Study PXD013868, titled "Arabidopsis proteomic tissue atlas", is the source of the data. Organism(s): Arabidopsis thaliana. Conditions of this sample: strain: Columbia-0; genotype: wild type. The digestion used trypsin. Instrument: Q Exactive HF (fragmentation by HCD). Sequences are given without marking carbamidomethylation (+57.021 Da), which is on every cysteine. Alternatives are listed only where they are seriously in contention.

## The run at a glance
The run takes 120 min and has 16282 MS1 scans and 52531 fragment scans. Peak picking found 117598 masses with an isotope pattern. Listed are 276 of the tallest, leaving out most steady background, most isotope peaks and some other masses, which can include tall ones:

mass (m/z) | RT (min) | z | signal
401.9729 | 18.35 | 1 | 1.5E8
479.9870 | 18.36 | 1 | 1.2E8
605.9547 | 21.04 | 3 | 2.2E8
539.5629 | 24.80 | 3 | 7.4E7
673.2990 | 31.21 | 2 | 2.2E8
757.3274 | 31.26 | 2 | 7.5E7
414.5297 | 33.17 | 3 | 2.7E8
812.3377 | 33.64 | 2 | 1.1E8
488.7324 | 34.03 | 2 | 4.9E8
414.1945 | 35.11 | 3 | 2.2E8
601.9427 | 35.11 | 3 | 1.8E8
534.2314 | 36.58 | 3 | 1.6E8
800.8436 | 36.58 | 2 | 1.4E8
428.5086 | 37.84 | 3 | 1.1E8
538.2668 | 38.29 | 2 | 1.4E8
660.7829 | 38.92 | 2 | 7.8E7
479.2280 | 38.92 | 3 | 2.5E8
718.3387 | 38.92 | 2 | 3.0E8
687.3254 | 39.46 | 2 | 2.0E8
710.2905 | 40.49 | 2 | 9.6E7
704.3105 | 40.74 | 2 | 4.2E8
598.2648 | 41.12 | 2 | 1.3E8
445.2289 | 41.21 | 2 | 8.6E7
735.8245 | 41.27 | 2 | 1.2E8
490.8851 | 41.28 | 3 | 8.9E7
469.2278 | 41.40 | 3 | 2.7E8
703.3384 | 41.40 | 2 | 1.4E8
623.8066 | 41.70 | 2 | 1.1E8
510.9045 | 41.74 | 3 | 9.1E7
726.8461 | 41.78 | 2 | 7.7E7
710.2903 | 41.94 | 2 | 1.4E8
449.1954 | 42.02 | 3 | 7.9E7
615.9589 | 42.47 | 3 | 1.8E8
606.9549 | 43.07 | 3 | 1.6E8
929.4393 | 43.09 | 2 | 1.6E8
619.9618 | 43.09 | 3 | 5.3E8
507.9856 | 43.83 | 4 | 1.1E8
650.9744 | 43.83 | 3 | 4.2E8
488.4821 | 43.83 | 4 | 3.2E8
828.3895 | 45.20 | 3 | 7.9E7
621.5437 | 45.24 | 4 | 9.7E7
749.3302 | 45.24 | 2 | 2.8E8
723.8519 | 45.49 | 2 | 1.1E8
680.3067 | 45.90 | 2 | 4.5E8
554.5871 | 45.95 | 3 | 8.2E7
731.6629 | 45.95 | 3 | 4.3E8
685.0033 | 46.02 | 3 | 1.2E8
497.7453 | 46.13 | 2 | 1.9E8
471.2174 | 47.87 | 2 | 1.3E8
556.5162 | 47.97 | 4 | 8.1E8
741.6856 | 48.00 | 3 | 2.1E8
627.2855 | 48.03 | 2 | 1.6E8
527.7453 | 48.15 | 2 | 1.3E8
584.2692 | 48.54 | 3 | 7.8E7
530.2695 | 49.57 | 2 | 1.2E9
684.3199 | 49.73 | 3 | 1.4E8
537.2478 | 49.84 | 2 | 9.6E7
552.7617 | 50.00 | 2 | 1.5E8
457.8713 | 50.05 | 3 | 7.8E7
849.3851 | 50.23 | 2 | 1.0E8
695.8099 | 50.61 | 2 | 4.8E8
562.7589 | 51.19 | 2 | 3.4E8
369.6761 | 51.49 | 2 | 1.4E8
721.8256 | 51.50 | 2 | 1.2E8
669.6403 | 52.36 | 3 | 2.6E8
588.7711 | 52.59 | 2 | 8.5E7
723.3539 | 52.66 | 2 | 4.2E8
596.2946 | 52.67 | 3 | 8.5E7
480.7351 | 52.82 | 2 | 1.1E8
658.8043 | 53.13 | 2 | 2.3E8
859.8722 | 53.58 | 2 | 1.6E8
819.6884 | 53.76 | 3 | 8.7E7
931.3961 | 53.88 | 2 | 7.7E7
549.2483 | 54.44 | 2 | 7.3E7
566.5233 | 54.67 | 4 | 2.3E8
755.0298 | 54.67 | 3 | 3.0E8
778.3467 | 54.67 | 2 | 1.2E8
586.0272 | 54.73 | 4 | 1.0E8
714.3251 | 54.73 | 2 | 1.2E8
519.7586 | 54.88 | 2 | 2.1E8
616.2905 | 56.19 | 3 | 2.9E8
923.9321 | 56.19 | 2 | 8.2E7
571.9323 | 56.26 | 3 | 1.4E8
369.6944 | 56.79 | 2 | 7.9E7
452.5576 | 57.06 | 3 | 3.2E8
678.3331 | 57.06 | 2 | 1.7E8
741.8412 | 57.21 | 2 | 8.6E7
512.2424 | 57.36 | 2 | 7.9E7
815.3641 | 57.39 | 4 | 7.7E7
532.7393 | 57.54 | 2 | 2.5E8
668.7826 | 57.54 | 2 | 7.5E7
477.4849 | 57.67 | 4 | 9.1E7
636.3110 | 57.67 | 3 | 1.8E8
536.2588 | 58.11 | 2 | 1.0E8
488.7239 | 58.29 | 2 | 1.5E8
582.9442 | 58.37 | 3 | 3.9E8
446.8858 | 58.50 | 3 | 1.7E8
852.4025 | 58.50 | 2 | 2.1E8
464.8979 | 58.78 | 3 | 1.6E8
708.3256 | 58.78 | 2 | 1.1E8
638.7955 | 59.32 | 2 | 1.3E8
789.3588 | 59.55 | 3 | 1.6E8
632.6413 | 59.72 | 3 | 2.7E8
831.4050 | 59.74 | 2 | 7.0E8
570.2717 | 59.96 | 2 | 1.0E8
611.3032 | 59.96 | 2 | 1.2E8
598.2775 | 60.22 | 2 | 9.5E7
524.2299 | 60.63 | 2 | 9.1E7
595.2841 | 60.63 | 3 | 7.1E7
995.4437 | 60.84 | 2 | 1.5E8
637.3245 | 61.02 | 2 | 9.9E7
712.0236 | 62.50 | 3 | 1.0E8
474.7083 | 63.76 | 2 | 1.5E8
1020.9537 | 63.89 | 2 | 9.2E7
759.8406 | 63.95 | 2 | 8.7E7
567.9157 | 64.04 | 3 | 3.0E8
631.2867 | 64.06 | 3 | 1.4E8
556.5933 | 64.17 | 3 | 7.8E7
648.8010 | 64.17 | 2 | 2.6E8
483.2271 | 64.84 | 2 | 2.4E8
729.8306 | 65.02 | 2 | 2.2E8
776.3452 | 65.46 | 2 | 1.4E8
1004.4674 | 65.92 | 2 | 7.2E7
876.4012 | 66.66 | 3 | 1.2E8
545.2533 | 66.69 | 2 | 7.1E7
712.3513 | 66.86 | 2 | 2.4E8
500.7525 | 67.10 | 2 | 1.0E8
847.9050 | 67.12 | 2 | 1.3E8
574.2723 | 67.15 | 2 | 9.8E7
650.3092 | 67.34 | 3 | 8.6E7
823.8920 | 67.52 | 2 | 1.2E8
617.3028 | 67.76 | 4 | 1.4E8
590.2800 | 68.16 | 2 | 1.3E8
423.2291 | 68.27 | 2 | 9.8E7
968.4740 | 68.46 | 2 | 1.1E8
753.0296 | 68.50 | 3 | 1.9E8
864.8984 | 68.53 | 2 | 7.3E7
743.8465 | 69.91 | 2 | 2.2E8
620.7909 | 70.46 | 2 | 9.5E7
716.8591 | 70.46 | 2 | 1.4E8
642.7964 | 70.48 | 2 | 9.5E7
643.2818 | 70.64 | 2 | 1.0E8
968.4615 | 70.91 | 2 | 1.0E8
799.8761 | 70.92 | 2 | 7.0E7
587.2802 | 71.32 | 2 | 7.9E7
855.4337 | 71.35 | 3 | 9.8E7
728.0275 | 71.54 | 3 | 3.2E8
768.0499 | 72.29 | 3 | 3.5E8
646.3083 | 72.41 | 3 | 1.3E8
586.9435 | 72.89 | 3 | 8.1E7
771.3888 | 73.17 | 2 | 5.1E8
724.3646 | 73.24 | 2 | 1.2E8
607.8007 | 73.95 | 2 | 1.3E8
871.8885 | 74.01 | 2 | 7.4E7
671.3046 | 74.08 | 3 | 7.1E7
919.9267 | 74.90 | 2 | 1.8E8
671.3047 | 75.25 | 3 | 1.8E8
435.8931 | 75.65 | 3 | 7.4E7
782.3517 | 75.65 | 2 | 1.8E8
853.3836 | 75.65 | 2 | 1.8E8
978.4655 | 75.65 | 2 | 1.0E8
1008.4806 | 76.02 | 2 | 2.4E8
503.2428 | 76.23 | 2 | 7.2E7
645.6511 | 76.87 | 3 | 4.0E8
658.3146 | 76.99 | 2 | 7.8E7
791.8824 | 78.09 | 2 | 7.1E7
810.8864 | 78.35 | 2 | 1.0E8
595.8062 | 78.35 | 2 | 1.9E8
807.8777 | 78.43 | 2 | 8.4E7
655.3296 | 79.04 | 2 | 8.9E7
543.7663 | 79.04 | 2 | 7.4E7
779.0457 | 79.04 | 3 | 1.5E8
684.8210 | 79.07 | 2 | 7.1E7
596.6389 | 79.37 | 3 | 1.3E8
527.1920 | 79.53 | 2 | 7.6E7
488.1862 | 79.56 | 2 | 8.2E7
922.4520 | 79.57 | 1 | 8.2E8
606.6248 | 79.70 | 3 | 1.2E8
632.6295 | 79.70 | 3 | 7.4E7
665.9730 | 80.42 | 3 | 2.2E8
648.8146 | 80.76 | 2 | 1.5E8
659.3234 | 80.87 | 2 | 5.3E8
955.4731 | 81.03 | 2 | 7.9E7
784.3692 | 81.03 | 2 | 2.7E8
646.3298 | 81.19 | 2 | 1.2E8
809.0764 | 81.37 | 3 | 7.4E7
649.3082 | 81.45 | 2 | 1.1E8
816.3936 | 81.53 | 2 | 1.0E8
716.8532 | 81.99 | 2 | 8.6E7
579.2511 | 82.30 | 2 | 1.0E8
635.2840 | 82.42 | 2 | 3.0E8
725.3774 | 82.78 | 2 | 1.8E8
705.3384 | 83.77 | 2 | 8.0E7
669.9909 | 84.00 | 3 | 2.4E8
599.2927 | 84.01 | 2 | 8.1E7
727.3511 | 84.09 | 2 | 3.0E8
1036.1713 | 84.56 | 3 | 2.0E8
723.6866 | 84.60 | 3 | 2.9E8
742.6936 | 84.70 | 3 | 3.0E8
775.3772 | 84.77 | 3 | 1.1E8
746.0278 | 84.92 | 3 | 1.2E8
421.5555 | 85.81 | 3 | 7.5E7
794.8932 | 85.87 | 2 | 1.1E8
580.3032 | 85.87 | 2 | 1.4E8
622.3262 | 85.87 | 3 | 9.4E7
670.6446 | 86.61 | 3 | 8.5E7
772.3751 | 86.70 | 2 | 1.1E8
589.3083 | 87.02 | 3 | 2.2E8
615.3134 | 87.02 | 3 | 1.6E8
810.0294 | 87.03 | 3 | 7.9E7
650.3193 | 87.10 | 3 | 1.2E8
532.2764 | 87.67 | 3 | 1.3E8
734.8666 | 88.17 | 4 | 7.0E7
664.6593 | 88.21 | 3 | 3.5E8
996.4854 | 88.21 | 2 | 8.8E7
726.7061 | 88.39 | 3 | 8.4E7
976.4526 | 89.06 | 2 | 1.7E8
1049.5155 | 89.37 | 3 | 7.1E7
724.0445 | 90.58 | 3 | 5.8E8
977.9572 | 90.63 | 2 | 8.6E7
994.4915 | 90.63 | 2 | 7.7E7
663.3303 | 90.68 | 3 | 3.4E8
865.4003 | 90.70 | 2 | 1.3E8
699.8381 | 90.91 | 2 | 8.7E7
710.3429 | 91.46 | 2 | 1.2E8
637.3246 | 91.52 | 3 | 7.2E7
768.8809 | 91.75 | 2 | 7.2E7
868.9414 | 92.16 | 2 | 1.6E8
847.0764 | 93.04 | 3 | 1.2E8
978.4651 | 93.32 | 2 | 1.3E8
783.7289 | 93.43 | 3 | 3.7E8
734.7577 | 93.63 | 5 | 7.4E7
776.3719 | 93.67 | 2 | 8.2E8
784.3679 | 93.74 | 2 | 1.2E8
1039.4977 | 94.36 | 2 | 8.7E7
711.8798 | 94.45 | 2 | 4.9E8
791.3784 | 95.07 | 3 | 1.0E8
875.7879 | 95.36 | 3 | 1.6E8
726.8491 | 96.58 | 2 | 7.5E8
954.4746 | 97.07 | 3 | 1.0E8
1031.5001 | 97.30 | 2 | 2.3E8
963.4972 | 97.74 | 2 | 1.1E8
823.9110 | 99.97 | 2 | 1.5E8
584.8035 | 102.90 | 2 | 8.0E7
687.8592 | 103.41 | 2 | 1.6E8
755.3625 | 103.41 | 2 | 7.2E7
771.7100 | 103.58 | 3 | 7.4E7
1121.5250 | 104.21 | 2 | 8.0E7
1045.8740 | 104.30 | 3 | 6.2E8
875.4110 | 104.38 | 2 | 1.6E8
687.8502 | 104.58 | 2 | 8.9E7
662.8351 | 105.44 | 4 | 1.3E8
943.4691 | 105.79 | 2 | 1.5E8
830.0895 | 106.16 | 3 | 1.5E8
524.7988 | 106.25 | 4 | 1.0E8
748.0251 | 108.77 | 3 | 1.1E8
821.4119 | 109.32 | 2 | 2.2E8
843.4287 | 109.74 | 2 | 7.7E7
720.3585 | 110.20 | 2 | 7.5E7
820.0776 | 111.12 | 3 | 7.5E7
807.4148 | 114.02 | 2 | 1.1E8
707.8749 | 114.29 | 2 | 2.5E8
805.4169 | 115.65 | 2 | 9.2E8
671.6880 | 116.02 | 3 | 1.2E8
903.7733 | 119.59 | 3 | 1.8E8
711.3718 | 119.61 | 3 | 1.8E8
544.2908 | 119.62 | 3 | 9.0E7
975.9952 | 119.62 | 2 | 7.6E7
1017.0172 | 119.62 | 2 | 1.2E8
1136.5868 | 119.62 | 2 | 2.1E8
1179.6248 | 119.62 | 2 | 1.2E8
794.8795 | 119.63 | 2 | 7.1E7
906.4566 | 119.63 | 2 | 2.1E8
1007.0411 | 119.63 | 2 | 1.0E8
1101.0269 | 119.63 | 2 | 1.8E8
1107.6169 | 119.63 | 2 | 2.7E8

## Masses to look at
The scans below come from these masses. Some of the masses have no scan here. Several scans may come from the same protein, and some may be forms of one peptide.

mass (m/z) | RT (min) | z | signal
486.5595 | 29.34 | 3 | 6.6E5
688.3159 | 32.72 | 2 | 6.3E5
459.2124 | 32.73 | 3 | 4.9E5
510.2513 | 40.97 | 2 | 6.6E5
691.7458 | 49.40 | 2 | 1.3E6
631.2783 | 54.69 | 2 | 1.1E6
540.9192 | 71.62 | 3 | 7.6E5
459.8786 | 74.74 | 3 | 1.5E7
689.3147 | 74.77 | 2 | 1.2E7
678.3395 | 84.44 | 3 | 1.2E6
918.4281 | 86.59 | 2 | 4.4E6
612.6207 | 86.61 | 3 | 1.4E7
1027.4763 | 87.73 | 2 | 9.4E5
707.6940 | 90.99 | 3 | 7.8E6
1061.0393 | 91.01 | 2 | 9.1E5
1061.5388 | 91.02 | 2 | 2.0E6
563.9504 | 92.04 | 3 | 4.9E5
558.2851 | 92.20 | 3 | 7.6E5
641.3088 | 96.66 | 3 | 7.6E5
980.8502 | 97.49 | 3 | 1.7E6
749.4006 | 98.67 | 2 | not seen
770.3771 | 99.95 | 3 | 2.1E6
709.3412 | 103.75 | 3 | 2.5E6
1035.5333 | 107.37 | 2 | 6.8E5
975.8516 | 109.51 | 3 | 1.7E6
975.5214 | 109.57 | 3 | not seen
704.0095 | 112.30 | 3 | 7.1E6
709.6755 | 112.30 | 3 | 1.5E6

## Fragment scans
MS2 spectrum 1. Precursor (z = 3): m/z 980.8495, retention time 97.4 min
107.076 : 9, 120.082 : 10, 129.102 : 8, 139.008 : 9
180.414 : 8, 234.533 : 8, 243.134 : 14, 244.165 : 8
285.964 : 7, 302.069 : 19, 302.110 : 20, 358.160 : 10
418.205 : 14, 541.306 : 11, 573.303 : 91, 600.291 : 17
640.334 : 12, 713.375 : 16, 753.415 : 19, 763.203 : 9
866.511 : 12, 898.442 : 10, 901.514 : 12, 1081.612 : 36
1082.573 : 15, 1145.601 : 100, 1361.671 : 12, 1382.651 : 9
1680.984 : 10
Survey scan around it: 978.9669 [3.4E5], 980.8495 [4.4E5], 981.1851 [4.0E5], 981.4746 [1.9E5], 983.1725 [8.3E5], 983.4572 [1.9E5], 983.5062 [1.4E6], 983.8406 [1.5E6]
Best candidate: IEDIELPEKADVLISEPM(+15.99)GTLLVNER at M+1
Reliability: probable, 90%
Alternatives: n/a
Source protein: Probable histone-arginine methyltransferase 1.4 (PRMT14, A3KPF2)
What each peak is: b2+ 243.134, b3+ 358.160, y3+ 418.205, y10-CH4SO++ 541.306, y10++ 573.303, b5+ 600.291, int(PEKADV) 640.334, b6+ 713.375, y8+ 901.514, y10+ 1145.601, y12+ 1361.671

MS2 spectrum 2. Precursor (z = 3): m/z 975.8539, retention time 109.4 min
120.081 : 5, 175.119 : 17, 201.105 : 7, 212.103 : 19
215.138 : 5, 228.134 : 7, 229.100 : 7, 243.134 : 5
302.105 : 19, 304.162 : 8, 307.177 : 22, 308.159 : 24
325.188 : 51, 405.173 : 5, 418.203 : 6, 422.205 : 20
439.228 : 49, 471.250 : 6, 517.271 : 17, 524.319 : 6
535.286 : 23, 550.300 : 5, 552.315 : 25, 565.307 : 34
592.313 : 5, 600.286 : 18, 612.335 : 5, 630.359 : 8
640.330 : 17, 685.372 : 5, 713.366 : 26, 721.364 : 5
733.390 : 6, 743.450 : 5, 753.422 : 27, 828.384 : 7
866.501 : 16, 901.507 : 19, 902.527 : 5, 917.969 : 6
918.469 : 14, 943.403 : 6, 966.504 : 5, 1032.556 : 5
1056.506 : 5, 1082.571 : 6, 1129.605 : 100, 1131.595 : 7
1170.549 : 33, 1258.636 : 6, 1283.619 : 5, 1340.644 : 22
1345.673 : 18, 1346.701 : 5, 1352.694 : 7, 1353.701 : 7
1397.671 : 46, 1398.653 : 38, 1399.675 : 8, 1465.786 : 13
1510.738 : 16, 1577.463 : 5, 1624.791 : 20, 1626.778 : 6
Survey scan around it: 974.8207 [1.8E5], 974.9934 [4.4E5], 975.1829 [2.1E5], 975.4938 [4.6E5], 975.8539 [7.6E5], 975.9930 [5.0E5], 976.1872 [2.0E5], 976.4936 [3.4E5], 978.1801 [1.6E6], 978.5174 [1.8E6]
Best candidate: IEDIELPEKADVLISEPMGTLLVNER at M+2
Reliability: confident, 99%
Alternatives: n/a
Source protein: Probable histone-arginine methyltransferase 1.4 (PRMT14, A3KPF2)
What each peak is: y1+ 175.119, a2+ 215.138, b2+ 243.134, y2+ 304.162, y3+ 418.203, b4+ 471.250, y4+ 517.271, y10++ 565.307, b5+ 600.286, y5-H2O+ 612.335, y5+ 630.359, int(PEKADV) 640.330, a6+ 685.372, b6+ 713.366, y13-NH3++ 721.364, b13++ 733.390, y6+ 743.450, y8+ 901.507, y9+ 1032.556, y10+ 1129.605, y11+ 1258.636, y12+ 1345.673, b12+ 1352.694, b12+ M+1 1353.701, b13+ 1465.786

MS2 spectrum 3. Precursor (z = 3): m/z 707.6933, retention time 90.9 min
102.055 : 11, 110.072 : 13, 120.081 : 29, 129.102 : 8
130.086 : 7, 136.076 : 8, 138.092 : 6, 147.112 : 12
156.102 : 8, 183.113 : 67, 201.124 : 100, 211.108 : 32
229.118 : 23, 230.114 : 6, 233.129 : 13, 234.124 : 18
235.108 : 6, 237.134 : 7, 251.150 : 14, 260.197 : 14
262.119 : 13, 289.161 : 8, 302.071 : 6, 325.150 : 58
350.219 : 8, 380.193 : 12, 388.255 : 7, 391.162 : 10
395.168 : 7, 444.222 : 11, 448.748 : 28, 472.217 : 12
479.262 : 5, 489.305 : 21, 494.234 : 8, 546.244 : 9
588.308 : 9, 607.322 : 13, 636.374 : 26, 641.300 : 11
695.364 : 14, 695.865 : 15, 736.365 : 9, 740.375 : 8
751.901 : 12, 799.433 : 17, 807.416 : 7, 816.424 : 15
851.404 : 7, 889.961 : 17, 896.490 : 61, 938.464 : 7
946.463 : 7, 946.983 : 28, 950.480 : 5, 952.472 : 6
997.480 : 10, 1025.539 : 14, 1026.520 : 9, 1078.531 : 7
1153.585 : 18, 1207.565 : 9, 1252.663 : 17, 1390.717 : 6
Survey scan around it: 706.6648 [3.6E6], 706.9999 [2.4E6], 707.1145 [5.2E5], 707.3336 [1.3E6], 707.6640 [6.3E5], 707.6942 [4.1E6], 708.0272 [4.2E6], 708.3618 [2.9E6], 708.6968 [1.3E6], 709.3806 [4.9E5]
Best candidate: EVNFELHVQEPYFTQLK
Reliability: confident, 99%
Alternatives: n/a
Source protein: ASCH domain-containing protein (At3g03320, A0A654F3P9)
What each peak is: a1+ 102.055, immonium H 110.072, immonium F 120.081, y1-H2O+ 129.102, y1-NH3+ 130.086, immonium Y 136.076, y1+ 147.112, a2+ 201.124, b2-H2O+ 211.108, b2+ 229.118, int(TQ) 230.114, int(NF-CO) 234.124, int(HV) 237.134, int(LH) 251.150, y2+ 260.197, int(NF) 262.119, b3-H2O+ 325.150, int(LHV) 350.219, int(ELH) 380.193, y3+ 388.255, int(NFE) 391.162, y7++ 448.748, b4-H2O+ 472.217, int(ELHV) 479.262, y4+ 489.305, int(HVQE) 494.234, y5+ 636.374, y11++ 695.364, y11++ M+1 695.865, y12++ 751.901, y6+ 799.433, y13-H2O++ 807.416, y13++ 816.424, b7-H2O+ 851.404, y14++ 889.961, y7+ 896.490, y15-NH3++ 938.464, y15++ 946.983, b8-H2O+ 950.480, y8+ 1025.539, b9-H2O+ 1078.531, y9+ 1153.585, b10-H2O+ 1207.565, y10+ 1252.663

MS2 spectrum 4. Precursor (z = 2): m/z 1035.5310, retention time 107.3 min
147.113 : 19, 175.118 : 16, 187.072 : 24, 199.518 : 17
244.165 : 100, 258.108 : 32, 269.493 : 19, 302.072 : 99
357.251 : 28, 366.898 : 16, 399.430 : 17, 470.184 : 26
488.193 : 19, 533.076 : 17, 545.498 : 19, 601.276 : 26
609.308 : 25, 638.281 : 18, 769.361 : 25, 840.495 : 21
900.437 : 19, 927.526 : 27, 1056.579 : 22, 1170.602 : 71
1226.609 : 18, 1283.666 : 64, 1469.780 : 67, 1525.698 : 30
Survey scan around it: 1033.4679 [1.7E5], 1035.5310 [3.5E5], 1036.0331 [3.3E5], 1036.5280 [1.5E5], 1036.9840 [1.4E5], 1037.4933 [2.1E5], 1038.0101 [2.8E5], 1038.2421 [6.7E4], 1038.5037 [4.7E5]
Best candidate: ETGEALWLNESPTWVLPK
Reliability: confident, 99%
Alternatives: n/a
Source protein: Protein OSB2, chloroplastic (OSB2, Q8GXH3)
What each peak is: y1+ 147.113, int(GE) 187.072, y2+ 244.165, int(GEA) 258.108, y3+ 357.251, b5-H2O+ 470.184, b5+ 488.193, b6+ 601.276, b7-H2O+ 769.361, y7+ 840.495, b8+ 900.437, y8+ 927.526, y9+ 1056.579, y10+ 1170.602, y12+ 1469.780

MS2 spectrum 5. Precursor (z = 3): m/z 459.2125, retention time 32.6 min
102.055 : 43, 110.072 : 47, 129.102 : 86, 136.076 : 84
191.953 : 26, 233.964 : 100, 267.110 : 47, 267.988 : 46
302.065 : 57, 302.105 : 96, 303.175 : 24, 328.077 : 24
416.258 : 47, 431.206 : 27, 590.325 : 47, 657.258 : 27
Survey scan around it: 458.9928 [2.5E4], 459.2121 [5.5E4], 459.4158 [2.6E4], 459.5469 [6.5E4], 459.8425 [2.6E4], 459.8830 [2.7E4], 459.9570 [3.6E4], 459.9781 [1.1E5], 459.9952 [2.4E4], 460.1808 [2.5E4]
Best candidate: HEFQDESSIQR
Reliability: confident, 99%
Alternatives: n/a
Source protein: Zinc finger CCCH domain-containing protein 64 (At5g56900, Q84WU9)
What each peak is: immonium E 102.055, immonium H 110.072, b2+ 267.110, y2+ 303.175, y3+ 416.258, y5+ 590.325, b5+ 657.258

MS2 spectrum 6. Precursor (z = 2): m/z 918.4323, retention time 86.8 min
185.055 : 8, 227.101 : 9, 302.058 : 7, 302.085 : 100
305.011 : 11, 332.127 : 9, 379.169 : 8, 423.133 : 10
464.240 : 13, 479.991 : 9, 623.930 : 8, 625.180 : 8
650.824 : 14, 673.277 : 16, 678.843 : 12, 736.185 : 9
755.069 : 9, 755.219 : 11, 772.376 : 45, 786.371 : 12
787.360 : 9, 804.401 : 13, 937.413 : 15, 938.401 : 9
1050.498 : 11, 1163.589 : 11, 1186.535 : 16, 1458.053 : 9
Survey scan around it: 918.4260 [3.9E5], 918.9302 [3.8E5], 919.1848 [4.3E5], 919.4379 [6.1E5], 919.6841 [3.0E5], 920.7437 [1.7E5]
Best candidate: DFCLHLLGEATDSTEK
Reliability: probable, 90%
Alternatives: n/a
Source protein: ASCH domain-containing protein (At3g03320, A0A654F3P9)
What each peak is: b3+ 423.133, y4+ 464.240, y12++ 650.824, b5+ 673.277, b6+ 786.371, y9+ 937.413, y10+ 1050.498, y11+ 1163.589

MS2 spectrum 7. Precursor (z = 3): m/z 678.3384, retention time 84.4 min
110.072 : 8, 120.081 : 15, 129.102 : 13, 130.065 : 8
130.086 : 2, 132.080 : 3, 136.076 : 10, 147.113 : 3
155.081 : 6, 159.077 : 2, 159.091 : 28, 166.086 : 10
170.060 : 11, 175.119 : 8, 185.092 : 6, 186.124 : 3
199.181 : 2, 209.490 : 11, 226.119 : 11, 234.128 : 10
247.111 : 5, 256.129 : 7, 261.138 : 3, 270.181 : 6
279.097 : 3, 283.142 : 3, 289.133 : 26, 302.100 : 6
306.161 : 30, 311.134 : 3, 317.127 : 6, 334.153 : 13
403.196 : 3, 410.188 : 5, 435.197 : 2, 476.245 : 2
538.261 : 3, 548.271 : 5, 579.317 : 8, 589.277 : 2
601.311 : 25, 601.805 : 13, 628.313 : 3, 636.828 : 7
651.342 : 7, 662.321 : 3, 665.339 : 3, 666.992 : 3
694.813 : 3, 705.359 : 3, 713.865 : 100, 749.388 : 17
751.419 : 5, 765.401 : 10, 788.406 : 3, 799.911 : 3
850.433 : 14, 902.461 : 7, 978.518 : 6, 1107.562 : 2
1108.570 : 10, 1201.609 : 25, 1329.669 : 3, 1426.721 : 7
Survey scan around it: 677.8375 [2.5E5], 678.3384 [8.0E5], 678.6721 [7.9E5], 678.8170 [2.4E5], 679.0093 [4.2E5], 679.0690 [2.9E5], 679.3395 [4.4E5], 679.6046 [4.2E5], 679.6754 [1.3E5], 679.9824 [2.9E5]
Best candidate: WFTTAPGAPTTHWYQIR
Reliability: confident, 99%
Alternatives: n/a
Source protein: Probable histone-arginine methyltransferase 1.4 (PRMT14, A3KPF2)
What each peak is: immonium H 110.072, immonium F 120.081, immonium Y 136.076, int(PG) 155.081, immonium W 159.091, y1+ 175.119, int(APG) 226.119, a2+ 306.161, b2+ 334.153, b3+ 435.197, y4+ 579.317, b5-H2O+ 589.277, y9++ 601.311, y10-NH3++ 628.313, y10++ 636.828, y11++ 665.339, y12-NH3++ 705.359, y12++ 713.865, y13++ 749.388, y5+ 765.401, y14++ 799.911, y15++ 850.433, y6+ 902.461, y9+ 1201.609, y11+ 1329.669, y12+ 1426.721
Likely also present: VM(+15.99)EDLVLAYER, 2+, precursor 677.34. Ions: b2+ 247.111, y4+ 538.261, y5+ 651.342, y8+ 978.518, y9+ 1107.562

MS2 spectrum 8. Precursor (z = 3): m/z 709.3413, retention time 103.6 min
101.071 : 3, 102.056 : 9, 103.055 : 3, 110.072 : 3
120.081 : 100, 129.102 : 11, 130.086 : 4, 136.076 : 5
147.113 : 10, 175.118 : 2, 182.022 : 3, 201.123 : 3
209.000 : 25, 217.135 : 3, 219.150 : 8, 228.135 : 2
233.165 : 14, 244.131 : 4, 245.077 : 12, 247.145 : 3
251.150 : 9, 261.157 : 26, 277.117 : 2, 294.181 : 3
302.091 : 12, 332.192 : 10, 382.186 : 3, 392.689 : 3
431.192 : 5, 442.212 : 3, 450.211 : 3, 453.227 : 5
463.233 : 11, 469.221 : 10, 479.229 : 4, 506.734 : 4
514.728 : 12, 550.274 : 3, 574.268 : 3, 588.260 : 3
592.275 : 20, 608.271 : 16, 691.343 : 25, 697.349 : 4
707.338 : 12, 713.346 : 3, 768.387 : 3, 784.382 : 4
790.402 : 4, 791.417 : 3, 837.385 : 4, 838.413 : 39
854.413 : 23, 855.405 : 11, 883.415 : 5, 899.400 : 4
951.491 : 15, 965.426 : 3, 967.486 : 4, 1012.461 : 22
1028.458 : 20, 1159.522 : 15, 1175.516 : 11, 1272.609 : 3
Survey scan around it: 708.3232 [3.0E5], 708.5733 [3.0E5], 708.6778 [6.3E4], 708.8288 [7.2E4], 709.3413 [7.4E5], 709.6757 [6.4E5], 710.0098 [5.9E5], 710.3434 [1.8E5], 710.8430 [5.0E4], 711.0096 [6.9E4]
Best candidate: IHMAPFADEFLFVEM(+15.99)ANK
Reliability: likely, 75%
Alternatives: IHM(+15.99)APFADEFLFVEMANK - unlikely, 25%
Positional isomers that this scan does not fully resolve.
Source protein: Probable histone-arginine methyltransferase 1.4 (PRMT14, A3KPF2)
What each peak is for the first candidate: immonium E 102.056, immonium H 110.072, immonium F 120.081, y1-H2O+ 129.102, y1-NH3+ 130.086, y1+ 147.113, int(FV-CO) 219.150, y2-NH3+ 244.131, int(DE) 245.077, int(FV) 247.145, b2+ 251.150, y2+ 261.157, int(EF) 277.117, y3+ 332.192, b3+ 382.186, int(PFAD) 431.192, b8++ 442.212, b4+ 453.227, y4+ 479.229, b9++ 506.734, b5+ 550.274, y5+ 608.271, b6+ 697.349, y6+ 707.338, b7+ 768.387, y7+ 854.413, b8+ 883.415, y8+ 967.486, b9+ 1012.461, b10+ 1159.522, b11+ 1272.609

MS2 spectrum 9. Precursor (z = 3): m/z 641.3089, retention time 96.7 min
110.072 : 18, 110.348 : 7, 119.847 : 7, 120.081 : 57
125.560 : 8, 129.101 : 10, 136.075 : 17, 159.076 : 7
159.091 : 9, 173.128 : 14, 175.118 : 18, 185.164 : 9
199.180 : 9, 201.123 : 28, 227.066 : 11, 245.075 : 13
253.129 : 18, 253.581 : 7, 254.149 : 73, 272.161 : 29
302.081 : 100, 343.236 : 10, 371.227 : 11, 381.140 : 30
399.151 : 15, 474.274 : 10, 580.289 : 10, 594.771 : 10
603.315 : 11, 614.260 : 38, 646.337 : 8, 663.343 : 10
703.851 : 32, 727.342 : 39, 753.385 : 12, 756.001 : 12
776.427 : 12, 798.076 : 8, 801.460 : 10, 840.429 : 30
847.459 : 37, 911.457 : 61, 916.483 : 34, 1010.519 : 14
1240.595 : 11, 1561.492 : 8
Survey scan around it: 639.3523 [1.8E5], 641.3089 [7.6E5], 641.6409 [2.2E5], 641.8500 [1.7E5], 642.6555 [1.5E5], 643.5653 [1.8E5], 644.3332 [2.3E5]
Best candidate: EDATVDDFIDVVEGNRK
Reliability: confident, 99%
Alternatives: n/a
Source protein: Developmentally-regulated G-protein 2 (DRG2, Q9CAI1)
What each peak is: immonium F 120.081, y1-H2O+ 129.101, b2-H2O+ 227.066, b2+ 245.075, int(ATV-H2O) 254.149, int(ATV) 272.161, b4-H2O+ 399.151, y4+ 474.274, y5+ 603.315, y11++ 646.337, y12++ 703.851, y13++ 753.385, y7+ 801.460, y8+ 916.483

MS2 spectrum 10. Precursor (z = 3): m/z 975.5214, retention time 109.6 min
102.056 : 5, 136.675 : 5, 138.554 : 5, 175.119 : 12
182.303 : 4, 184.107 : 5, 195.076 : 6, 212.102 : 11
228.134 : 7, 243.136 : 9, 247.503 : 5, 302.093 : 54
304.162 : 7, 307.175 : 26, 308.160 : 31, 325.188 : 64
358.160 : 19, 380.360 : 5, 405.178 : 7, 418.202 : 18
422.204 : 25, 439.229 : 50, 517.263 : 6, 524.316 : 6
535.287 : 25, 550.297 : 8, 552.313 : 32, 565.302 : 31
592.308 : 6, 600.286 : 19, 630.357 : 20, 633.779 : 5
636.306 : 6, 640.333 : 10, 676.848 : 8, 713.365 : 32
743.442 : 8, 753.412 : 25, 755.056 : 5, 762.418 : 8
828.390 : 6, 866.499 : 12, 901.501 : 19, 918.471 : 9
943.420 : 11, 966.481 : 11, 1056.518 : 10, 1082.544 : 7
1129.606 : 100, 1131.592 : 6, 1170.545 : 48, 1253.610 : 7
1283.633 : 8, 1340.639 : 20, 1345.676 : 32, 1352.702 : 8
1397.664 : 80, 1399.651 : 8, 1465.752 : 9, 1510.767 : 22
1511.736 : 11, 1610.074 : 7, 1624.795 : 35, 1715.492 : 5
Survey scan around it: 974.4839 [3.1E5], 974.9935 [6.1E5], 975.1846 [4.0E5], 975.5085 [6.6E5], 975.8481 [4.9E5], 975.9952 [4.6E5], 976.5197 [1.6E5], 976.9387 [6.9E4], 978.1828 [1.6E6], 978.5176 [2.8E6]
Best candidate: IEDIELPEKADVLISEPMGTLLVNER at M+1
Reliability: confident, 99%
Alternatives: n/a
Source protein: Probable histone-arginine methyltransferase 1.4 (PRMT14, A3KPF2)
What each peak is: immonium E 102.056, y1+ 175.119, b2+ 243.136, y2+ 304.162, b3+ 358.160, y3+ 418.202, y4+ 517.263, y10++ 565.302, b5+ 600.286, y5+ 630.357, b12++ 676.848, b6+ 713.365, y6+ 743.442, y8+ 901.501, b20-NH3++ 1082.544, y10+ 1129.606, b11+ 1253.610, y12+ 1345.676, b12+ 1352.702, b13+ 1465.752

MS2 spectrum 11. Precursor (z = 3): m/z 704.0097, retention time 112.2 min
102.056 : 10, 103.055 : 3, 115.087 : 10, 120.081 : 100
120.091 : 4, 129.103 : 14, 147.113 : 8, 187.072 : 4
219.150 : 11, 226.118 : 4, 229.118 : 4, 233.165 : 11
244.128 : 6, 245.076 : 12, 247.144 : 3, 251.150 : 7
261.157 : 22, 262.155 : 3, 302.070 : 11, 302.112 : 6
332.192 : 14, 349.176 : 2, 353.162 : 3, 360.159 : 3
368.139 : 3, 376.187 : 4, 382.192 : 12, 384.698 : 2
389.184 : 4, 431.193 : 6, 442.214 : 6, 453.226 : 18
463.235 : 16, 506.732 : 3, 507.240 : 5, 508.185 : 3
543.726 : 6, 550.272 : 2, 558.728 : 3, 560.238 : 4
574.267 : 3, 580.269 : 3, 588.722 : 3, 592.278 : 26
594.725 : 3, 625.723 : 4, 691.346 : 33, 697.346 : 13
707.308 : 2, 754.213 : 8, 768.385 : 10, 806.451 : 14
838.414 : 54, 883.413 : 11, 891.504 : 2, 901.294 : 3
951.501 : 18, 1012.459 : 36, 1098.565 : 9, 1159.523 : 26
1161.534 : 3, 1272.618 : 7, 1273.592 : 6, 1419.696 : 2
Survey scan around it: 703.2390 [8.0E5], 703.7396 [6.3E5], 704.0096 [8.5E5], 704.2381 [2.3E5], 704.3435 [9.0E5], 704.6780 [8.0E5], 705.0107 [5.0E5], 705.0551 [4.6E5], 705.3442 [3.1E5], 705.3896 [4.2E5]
Best candidate: IHMAPFADEFLFVEMANK
Reliability: confident, 99%
Alternatives: n/a
Source protein: Probable histone-arginine methyltransferase 1.4 (PRMT14, A3KPF2)
What each peak is: immonium E 102.056, immonium F 120.081, y1-H2O+ 129.103, y1+ 147.113, int(AD) 187.072, int(FV-CO) 219.150, int(VE) 229.118, y2-NH3+ 244.128, int(DE) 245.076, int(FV) 247.144, b2+ 251.150, y2+ 261.157, y3+ 332.192, b6++ 349.176, int(VEM) 360.159, int(FVE) 376.187, b3+ 382.192, b7++ 384.698, int(PFAD) 431.193, b8++ 442.214, b4+ 453.226, y4+ 463.235, b9++ 506.732, b5+ 550.272, int(PFADE) 560.238, y5-H2O+ 574.267, b10++ 580.269, y5+ 592.278, y6+ 691.346, b6+ 697.346, int(PFADEF) 707.308, b7+ 768.385, y7+ 838.414, b8+ 883.413, y8+ 951.501, b9+ 1012.459, y9+ 1098.565, b10+ 1159.523, b11+ 1272.618, b12+ 1419.696

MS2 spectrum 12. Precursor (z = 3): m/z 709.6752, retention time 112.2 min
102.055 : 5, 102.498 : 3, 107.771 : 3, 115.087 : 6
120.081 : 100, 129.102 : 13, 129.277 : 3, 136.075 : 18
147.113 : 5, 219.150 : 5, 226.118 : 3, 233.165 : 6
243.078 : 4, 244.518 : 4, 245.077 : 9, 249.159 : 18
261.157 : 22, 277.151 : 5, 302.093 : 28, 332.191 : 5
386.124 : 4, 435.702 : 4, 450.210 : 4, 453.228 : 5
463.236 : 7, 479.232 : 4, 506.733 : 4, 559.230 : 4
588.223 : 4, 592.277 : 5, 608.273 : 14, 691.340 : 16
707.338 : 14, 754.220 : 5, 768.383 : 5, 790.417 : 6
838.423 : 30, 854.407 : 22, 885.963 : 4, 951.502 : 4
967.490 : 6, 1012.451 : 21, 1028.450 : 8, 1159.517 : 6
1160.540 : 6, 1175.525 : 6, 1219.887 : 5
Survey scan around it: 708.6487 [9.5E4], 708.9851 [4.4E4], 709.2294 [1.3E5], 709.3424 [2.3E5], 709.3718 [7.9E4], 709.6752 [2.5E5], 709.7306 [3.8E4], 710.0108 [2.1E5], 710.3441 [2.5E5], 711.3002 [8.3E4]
Best candidate: IHMAPFADEFLFVEM(+15.99)ANK at M+1
Reliability: confident, 99%
Alternatives: n/a
Source protein: Probable histone-arginine methyltransferase 1.4 (PRMT14, A3KPF2)
What each peak is: immonium E 102.055, immonium F 120.081, y1-H2O+ 129.102, y1+ 147.113, int(DE) 245.077, y2+ 261.157, y3+ 332.191, b4+ 453.228, y4+ 479.232, b9++ 506.733, y5+ 608.273, y6+ 707.338, b7+ 768.383, y7+ 854.407, y8+ 967.490, b9+ 1012.451, b10+ 1159.517

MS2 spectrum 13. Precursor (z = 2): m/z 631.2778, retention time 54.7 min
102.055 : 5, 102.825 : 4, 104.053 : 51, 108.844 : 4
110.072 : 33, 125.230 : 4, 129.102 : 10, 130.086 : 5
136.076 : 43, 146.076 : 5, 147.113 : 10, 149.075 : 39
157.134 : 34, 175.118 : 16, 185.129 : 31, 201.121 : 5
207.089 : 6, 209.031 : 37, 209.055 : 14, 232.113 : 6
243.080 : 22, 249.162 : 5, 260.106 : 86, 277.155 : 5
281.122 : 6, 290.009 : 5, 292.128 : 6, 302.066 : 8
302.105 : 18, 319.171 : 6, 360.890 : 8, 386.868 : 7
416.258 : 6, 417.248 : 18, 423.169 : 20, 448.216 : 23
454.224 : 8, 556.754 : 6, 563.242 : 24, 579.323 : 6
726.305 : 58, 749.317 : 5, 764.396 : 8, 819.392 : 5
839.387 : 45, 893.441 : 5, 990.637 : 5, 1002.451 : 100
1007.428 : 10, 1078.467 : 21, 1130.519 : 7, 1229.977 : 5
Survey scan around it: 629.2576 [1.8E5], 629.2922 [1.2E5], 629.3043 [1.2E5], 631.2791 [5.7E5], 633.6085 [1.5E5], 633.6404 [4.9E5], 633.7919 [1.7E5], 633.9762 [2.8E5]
Best candidate: MQYLYDESGR
Reliability: confident, 99%
Alternatives: n/a
Source protein: Alanine--glyoxylate aminotransferase 2 homolog 1, mitochondrial (AGT2, Q940M2)
What each peak is: immonium E 102.055, immonium M 104.053, immonium Y 136.076, y1+ 175.118, a2+ 232.113, b2-NH3+ 243.080, int(YL-CO) 249.162, b2+ 260.106, int(YL) 277.155, int(QY) 292.128, y3+ 319.171, b3+ 423.169, y4+ 448.216, y9-H2O++ 556.754, y5+ 563.242, y6+ 726.305, y7+ 839.387, y8+ 1002.451, y9+ 1130.519

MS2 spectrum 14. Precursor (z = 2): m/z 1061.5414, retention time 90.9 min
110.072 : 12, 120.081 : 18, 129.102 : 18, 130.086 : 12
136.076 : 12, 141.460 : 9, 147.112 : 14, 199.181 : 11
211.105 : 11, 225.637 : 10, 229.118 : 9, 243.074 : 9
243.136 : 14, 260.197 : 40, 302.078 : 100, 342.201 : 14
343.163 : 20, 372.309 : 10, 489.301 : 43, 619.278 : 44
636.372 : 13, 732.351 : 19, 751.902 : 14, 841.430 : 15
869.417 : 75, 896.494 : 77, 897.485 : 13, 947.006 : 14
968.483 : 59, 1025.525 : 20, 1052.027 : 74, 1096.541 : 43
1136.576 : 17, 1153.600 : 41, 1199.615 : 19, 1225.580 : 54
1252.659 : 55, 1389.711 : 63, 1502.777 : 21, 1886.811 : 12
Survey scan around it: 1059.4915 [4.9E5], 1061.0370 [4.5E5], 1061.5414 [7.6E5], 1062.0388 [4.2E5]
Best candidate: EVNFELHVQEPYFTQLK at M+1
Reliability: confident, 99%
Alternatives: n/a
Source protein: ASCH domain-containing protein (At3g03320, A0A654F3P9)
What each peak is: immonium H 110.072, immonium F 120.081, y1-H2O+ 129.102, y1-NH3+ 130.086, immonium Y 136.076, y1+ 147.112, b2-H2O+ 211.105, b2+ 229.118, y2+ 260.197, b3+ 343.163, y4+ 489.301, b5+ 619.278, y5+ 636.372, b6+ 732.351, y12++ 751.902, b7+ 869.417, y7+ 896.494, b8+ 968.483, y8+ 1025.525, prec-H2O++ 1052.027, b9+ 1096.541, y9-NH3+ 1136.576, y9+ 1153.600, b10+ 1225.580, y10+ 1252.659, y11+ 1389.711, y12+ 1502.777

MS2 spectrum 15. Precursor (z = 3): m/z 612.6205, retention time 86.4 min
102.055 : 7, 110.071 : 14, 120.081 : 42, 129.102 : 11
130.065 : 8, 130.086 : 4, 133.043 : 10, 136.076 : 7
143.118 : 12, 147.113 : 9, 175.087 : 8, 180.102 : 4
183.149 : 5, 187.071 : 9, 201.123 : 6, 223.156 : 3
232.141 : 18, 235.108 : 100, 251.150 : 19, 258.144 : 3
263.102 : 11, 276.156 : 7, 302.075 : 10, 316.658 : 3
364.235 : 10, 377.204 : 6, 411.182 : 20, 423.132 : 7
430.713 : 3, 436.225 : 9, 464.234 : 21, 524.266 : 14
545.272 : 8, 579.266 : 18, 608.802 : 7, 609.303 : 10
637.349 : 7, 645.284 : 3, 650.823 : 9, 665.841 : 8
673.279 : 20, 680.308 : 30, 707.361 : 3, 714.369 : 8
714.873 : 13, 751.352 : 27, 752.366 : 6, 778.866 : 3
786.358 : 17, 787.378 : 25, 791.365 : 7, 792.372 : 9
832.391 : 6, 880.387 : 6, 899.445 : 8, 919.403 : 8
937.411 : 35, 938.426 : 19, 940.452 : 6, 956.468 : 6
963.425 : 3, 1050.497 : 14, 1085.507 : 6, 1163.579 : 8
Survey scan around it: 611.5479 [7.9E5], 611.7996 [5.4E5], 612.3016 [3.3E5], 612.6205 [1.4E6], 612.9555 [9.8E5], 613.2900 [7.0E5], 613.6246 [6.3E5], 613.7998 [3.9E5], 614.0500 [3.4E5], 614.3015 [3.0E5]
Same neutral mass as scan 6, at another charge and at about the same time. Shared peaks include scan 6's b3+, b5+, b6+, y4+, y9+, y10+, y11+ and y12++.
Best candidate: DFCLHLLGEATDSTEK
Reliability: confident, 99%
Alternatives: n/a
Source protein: ASCH domain-containing protein (At3g03320, A0A654F3P9)
What each peak is: immonium E 102.055, immonium H 110.071, immonium F 120.081, y1-H2O+ 129.102, y1-NH3+ 130.086, immonium C(cam) 133.043, y1+ 147.113, y3-H2O++ 180.102, int(GE) 187.071, int(LH-CO) 223.156, a2+ 235.108, int(LH) 251.150, y2-H2O+ 258.144, b2+ 263.102, y2+ 276.156, int(LHL) 364.235, y3+ 377.204, int(CLH) 411.182, b3+ 423.132, y4+ 464.234, int(CLHL) 524.266, y5+ 579.266, a5+ 645.284, y12++ 650.823, b5+ 673.279, y6+ 680.308, y13++ 707.361, y7+ 751.352, y14-NH3++ 778.866, b6+ 786.358, y14++ 787.378, y8+ 880.387, b7+ 899.445, y9-H2O+ 919.403, y9+ 937.411, b8+ 956.468, y10+ 1050.497, b9+ 1085.507, y11+ 1163.579

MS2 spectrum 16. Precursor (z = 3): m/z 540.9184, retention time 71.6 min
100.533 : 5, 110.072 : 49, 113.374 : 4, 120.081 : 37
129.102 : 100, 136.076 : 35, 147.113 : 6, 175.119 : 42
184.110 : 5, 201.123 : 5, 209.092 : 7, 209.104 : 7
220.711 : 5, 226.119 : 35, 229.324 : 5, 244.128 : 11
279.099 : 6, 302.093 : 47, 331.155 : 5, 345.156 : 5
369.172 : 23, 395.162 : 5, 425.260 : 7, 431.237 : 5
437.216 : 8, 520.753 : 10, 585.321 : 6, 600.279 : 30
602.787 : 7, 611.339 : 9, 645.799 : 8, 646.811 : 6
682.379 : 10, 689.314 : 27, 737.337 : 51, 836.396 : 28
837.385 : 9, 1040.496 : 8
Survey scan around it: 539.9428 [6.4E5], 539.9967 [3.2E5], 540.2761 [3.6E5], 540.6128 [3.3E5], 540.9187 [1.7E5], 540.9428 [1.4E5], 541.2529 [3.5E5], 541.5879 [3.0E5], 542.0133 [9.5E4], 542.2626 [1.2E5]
Best candidate: DKSSYGFVHYFDR
Reliability: confident, 99%
Alternatives: n/a
Source protein: Oligouridylate-binding protein 1C (UBP1C, Q9LJH8) (or a close relative)
What each peak is: immonium H 110.072, immonium F 120.081, immonium Y 136.076, y1+ 175.119, b2-H2O+ 226.119, b2+ 244.128, y5++ 369.172, y3+ 437.216, y8++ 520.753, y4+ 600.279, y10++ 645.799, y11++ 689.314, y5+ 737.337, y6+ 836.396, y8+ 1040.496

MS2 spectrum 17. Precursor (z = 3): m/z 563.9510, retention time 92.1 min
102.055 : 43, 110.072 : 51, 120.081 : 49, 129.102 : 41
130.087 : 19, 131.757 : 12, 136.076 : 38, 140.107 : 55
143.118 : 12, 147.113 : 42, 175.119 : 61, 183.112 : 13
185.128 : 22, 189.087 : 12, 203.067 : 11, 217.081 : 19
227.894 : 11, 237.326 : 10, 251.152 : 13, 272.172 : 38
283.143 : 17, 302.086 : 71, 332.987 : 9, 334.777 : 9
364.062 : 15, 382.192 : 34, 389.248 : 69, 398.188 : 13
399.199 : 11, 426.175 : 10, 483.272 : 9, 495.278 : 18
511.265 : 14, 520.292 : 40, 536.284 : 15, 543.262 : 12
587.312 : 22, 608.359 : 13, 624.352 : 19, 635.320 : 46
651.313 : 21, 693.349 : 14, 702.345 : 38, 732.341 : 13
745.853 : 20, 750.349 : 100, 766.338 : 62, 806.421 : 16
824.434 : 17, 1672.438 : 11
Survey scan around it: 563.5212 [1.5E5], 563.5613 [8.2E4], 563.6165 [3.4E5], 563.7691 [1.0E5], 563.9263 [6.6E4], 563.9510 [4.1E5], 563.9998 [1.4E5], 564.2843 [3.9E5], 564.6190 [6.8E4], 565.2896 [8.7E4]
Best candidate: LMHLLSEVDDM(+15.99)TLR at M+1
Reliability: confident, 98%
Alternatives: n/a
Source protein: Putative DEAD-box ATP-dependent RNA helicase 29 (RH29, O49289)
What each peak is: immonium E 102.055, immonium H 110.072, y1+ 175.119, b3+ 382.192, y3+ 389.248, b4+ 495.278, y4+ 536.284, y5-CH4SO+ 587.312, b5+ 608.359, y5+ 651.313, y6-CH4SO+ 702.345, y6+ 766.338, b7-H2O+ 806.421, b7+ 824.434

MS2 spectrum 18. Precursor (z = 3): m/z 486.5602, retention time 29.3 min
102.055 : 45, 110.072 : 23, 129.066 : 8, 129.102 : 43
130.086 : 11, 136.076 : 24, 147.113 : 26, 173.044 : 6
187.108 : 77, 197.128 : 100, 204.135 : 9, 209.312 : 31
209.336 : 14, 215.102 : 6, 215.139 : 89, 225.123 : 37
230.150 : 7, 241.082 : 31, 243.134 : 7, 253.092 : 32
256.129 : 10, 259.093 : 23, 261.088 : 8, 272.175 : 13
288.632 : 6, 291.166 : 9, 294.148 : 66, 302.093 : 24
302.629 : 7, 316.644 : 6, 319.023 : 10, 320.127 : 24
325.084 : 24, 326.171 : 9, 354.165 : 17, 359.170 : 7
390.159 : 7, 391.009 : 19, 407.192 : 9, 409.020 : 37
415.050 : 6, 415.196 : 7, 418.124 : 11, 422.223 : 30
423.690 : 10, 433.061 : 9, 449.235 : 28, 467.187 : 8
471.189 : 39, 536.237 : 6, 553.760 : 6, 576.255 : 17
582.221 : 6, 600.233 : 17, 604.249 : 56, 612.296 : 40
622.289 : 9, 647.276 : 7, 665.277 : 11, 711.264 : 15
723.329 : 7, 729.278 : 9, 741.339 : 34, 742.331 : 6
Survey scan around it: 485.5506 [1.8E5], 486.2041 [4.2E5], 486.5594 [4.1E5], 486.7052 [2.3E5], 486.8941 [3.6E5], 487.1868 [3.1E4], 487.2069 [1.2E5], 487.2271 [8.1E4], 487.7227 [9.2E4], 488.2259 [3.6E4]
Best candidate: DVHDHIEYGTSGK
Reliability: confident, 99%
Alternatives: n/a
Source protein: Alanine--glyoxylate aminotransferase 2 homolog 1, mitochondrial (AGT2, Q940M2)
What each peak is: immonium E 102.055, immonium H 110.072, y1-H2O+ 129.102, y1-NH3+ 130.086, immonium Y 136.076, y1+ 147.113, a2+ 187.108, y2+ 204.135, b2+ 215.102, y5++ 225.123, y3+ 291.166, b5++ 302.629, b6++ 359.170, y11+++ 415.196, b7++ 423.690, y5+ 449.235, b4+ 467.187, y10++ 553.760, a5+ 576.255, b5+ 604.249, y6+ 612.296, y11++ 622.289, b12-H2O++ 647.276, y7-H2O+ 723.329, y7+ 741.339

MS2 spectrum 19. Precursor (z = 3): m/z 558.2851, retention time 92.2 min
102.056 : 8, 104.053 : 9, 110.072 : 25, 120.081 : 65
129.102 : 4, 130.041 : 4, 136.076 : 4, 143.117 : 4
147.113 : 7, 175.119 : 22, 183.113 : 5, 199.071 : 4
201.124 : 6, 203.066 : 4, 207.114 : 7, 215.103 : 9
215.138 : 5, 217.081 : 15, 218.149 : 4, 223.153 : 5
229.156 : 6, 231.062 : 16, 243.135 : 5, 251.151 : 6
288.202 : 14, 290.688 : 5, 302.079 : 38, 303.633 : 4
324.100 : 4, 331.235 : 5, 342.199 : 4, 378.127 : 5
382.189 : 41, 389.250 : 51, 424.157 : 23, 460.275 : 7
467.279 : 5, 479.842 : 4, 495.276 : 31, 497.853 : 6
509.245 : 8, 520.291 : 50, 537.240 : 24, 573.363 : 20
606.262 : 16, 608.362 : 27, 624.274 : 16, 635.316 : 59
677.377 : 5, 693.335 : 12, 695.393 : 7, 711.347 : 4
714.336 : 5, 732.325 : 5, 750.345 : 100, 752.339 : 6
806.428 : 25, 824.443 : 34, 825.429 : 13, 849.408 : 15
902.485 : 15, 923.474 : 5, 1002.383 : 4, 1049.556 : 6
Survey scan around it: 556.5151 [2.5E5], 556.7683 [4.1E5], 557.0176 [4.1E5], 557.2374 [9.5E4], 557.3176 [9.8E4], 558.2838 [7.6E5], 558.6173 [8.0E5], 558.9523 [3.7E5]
Best candidate: LMHLLSEVDDMTLR
Reliability: confident, 99%
Alternatives: n/a
Source protein: Putative DEAD-box ATP-dependent RNA helicase 29 (RH29, O49289)
What each peak is: immonium E 102.056, immonium M 104.053, immonium H 110.072, y1+ 175.119, int(LS-H2O) 183.113, int(SE-H2O) 199.071, int(LS) 201.124, int(DD-CO) 203.066, int(VD) 215.103, int(TL) 215.138, int(SE) 217.081, int(HL-CO) 223.153, int(DD) 231.062, int(HL) 251.151, y2+ 288.202, b3+ 382.189, y3+ 389.250, a4+ 467.279, b4+ 495.276, y4+ 520.291, b5+ 608.362, y5+ 635.316, b6-H2O+ 677.377, b12++ 693.335, b6+ 695.393, y6-H2O+ 732.325, y6+ 750.345, b7-H2O+ 806.428, b7+ 824.443, y7+ 849.408

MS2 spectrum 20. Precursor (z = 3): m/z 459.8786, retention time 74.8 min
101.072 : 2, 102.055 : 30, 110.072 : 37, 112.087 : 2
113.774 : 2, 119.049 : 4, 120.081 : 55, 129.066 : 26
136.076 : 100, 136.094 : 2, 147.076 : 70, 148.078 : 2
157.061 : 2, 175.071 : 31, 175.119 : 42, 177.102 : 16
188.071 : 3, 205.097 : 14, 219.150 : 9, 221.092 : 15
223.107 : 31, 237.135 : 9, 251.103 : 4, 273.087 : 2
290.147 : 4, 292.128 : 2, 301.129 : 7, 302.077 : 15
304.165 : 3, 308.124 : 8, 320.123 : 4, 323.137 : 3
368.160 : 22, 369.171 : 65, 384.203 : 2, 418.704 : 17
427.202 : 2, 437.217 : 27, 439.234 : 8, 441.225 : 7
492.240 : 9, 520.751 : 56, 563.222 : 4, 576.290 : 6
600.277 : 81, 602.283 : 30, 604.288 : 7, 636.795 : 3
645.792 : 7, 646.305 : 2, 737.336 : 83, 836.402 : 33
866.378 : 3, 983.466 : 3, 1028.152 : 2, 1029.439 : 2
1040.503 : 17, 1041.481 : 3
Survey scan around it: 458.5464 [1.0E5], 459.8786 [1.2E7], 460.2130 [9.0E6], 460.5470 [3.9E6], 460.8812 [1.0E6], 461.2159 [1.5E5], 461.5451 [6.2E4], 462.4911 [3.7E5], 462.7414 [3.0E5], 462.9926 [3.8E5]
Relative to scan 16, the neutral mass is about 243.12 Da lighter. Recurring here: scan 16's y1+, y3+, y4+, y5+, y5++, y6+, y8+ and y8++.
Best candidate: SSYGFVHYFDR
Reliability: confident, 99%
Alternatives: n/a
Source protein: Oligouridylate-binding protein 1C (UBP1C, Q9LJH8) (or a close relative)
What each peak is: immonium H 110.072, immonium R-NH3 112.087, immonium F 120.081, immonium Y 136.076, a2+ 147.076, a2+ M+1 148.078, b2-H2O+ 157.061, b2+ 175.071, y1+ 175.119, int(GF-CO) 177.102, int(GF) 205.097, int(YG) 221.092, int(SY-CO) 223.107, int(VH) 237.135, int(SY) 251.103, y2+ 290.147, y4-NH3++ 292.128, int(HY) 301.129, int(GFV) 304.165, int(SYG) 308.124, b3-H2O+ 320.123, int(YGF) 368.160, y5++ 369.171, int(FVH) 384.203, y6++ 418.704, y3+ 437.217, int(GFVH) 441.225, y7++ 492.240, y8++ 520.751, int(HYFD) 563.222, y4+ 600.277, y9++ 602.283, y10-H2O++ 636.795, y5+ 737.336, y6+ 836.402, y7+ 983.466, y8+ 1040.503

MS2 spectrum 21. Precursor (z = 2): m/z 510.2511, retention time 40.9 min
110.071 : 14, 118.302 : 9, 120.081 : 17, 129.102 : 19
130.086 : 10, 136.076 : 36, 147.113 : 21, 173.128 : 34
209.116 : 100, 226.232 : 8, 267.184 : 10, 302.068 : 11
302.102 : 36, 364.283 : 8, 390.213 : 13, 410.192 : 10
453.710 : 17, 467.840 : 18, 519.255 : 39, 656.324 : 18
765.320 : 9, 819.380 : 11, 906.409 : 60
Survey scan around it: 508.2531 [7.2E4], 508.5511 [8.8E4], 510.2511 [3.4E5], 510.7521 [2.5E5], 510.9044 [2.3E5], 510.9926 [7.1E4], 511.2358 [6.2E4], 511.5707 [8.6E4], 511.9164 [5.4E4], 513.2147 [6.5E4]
Best candidate: ISYHEGWK
Reliability: confident, 99%
Alternatives: n/a
Source protein: Bifunctional riboflavin kinase/FMN phosphatase (FHY, Q84MD8)
What each peak is: immonium H 110.071, y1-H2O+ 129.102, y1-NH3+ 130.086, immonium Y 136.076, y1+ 147.113, a2+ 173.128, y3+ 390.213, y6++ 410.192, y7++ 453.710, y4+ 519.255, y6+ 819.380, y7+ 906.409

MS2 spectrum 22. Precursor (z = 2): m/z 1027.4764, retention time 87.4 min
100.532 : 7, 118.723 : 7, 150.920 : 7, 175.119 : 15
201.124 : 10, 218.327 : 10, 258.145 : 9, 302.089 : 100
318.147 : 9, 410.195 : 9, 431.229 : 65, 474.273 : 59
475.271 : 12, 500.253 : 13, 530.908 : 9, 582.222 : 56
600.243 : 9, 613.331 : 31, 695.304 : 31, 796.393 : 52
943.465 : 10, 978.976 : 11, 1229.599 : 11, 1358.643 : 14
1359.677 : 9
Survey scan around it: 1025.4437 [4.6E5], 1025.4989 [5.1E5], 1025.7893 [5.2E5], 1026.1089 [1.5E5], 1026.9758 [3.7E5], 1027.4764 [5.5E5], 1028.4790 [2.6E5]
Best candidate: no peptide assigned

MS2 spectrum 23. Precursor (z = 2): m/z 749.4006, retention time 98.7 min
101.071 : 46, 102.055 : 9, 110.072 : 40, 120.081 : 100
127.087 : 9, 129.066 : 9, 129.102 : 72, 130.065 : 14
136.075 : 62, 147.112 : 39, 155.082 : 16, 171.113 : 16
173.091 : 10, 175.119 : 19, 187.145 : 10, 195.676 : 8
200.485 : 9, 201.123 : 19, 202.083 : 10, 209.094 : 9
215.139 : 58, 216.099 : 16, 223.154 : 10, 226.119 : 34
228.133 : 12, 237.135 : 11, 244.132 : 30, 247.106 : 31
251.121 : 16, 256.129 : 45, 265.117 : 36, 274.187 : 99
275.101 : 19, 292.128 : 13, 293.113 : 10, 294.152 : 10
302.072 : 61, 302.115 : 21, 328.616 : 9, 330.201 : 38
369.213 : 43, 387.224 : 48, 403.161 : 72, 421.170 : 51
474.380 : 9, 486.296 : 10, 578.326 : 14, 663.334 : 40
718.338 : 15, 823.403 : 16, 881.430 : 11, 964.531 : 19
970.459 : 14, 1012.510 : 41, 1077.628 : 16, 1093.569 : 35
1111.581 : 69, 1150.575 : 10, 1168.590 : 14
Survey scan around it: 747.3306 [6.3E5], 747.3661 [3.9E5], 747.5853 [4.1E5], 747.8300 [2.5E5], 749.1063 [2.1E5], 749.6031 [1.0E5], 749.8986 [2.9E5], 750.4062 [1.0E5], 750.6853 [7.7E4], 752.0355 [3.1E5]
Best candidate: EYQIIDHLVGPTL
Reliability: confident, 99%
Alternatives: n/a
Source protein: Small ribosomal subunit protein uS5y/uS5u/uS5v (RPS2B, Q93VB8) (or a close relative)
What each peak is: immonium Q 101.071, a1+ 102.055, immonium H 110.072, int(GP-CO) 127.087, immonium Y 136.075, int(GP) 155.082, y2-H2O+ 215.139, int(GPT) 256.129, a2+ 265.117, b2-H2O+ 275.101, int(YQ) 292.128, b2+ 293.113, y3+ 330.201, y4-H2O+ 369.213, y4+ 387.224, b3-H2O+ 403.161, b3+ 421.170, y5+ 486.296, b8+ 1012.510, y10+ 1077.628, b9-H2O+ 1093.569, b9+ 1111.581, b10-H2O+ 1150.575, b10+ 1168.590

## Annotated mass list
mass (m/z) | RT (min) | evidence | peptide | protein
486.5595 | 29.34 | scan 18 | DVHDHIEYGTSGK | AGT2
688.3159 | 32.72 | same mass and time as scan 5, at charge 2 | HEFQDESSIQR | At5g56900
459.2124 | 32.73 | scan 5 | HEFQDESSIQR | At5g56900
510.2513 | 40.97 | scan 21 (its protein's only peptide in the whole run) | ISYHEGWK | FHY (rests on one peptide)
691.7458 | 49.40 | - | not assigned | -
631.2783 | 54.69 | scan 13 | MQYLYDESGR | AGT2
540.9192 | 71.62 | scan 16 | DKSSYGFVHYFDR | UBP1C (or a close relative)
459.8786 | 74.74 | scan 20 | SSYGFVHYFDR | UBP1C (or a close relative)
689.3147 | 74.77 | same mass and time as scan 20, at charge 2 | SSYGFVHYFDR | UBP1C (or a close relative)
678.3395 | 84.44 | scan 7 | WFTTAPGAPTTHWYQIR | PRMT14
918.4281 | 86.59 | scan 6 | DFCLHLLGEATDSTEK | ASCH domain-containing protein (A0A654F3P9)
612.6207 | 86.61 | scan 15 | DFCLHLLGEATDSTEK | ASCH domain-containing protein (A0A654F3P9)
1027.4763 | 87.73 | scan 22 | not assigned | -
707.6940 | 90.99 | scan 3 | EVNFELHVQEPYFTQLK | ASCH domain-containing protein (A0A654F3P9)
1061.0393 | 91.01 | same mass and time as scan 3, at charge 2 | EVNFELHVQEPYFTQLK | ASCH domain-containing protein (A0A654F3P9)
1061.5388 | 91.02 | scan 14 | EVNFELHVQEPYFTQLK at M+1 | ASCH domain-containing protein (A0A654F3P9)
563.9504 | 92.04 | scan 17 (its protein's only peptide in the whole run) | LMHLLSEVDDM(+15.99)TLR at M+1 | RH29 (rests on one peptide)
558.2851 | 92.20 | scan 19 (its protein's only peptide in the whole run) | LMHLLSEVDDMTLR | RH29 (rests on one peptide)
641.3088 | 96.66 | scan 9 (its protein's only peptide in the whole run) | EDATVDDFIDVVEGNRK | DRG2 (rests on one peptide)
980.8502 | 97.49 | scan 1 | IEDIELPEKADVLISEPM(+15.99)GTLLVNER at M+1 | PRMT14
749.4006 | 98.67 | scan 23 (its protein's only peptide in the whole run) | EYQIIDHLVGPTL | RPS2B (or a close relative) (rests on one peptide)
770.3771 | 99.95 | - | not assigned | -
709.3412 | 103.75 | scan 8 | IHMAPFADEFLFVEM(+15.99)ANK (site uncertain) | PRMT14
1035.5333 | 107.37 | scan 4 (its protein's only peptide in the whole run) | ETGEALWLNESPTWVLPK | OSB2 (rests on one peptide)
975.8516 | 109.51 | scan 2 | IEDIELPEKADVLISEPMGTLLVNER at M+2 | PRMT14
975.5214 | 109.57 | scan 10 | IEDIELPEKADVLISEPMGTLLVNER at M+1 | PRMT14
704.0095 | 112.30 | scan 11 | IHMAPFADEFLFVEMANK | PRMT14
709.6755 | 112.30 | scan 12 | IHMAPFADEFLFVEM(+15.99)ANK at M+1 | PRMT14

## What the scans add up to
- Scans 1, 2, 7, 8, 10, 11 and 12: 3 peptides of Probable histone-arginine methyltransferase 1.4 (PRMT14, A3KPF2). These scans cover residues 245-270, 296-313 and 407-423 of its 528 residues.
- Scans 3, 6, 14 and 15: 2 peptides of ASCH domain-containing protein (At3g03320, A0A654F3P9). These scans cover residues 44-59 and 104-120 of its 244 residues.
- Scans 13 and 18: 2 peptides of Alanine--glyoxylate aminotransferase 2 homolog 1, mitochondrial (AGT2, Q940M2). These scans cover residues 86-95 and 238-250 of its 476 residues.
- Scans 16 and 20: 2 peptides of Oligouridylate-binding protein 1C (UBP1C, Q9LJH8). These scans cover residues 94-106 of its 427 residues. Each could also come from a close relative.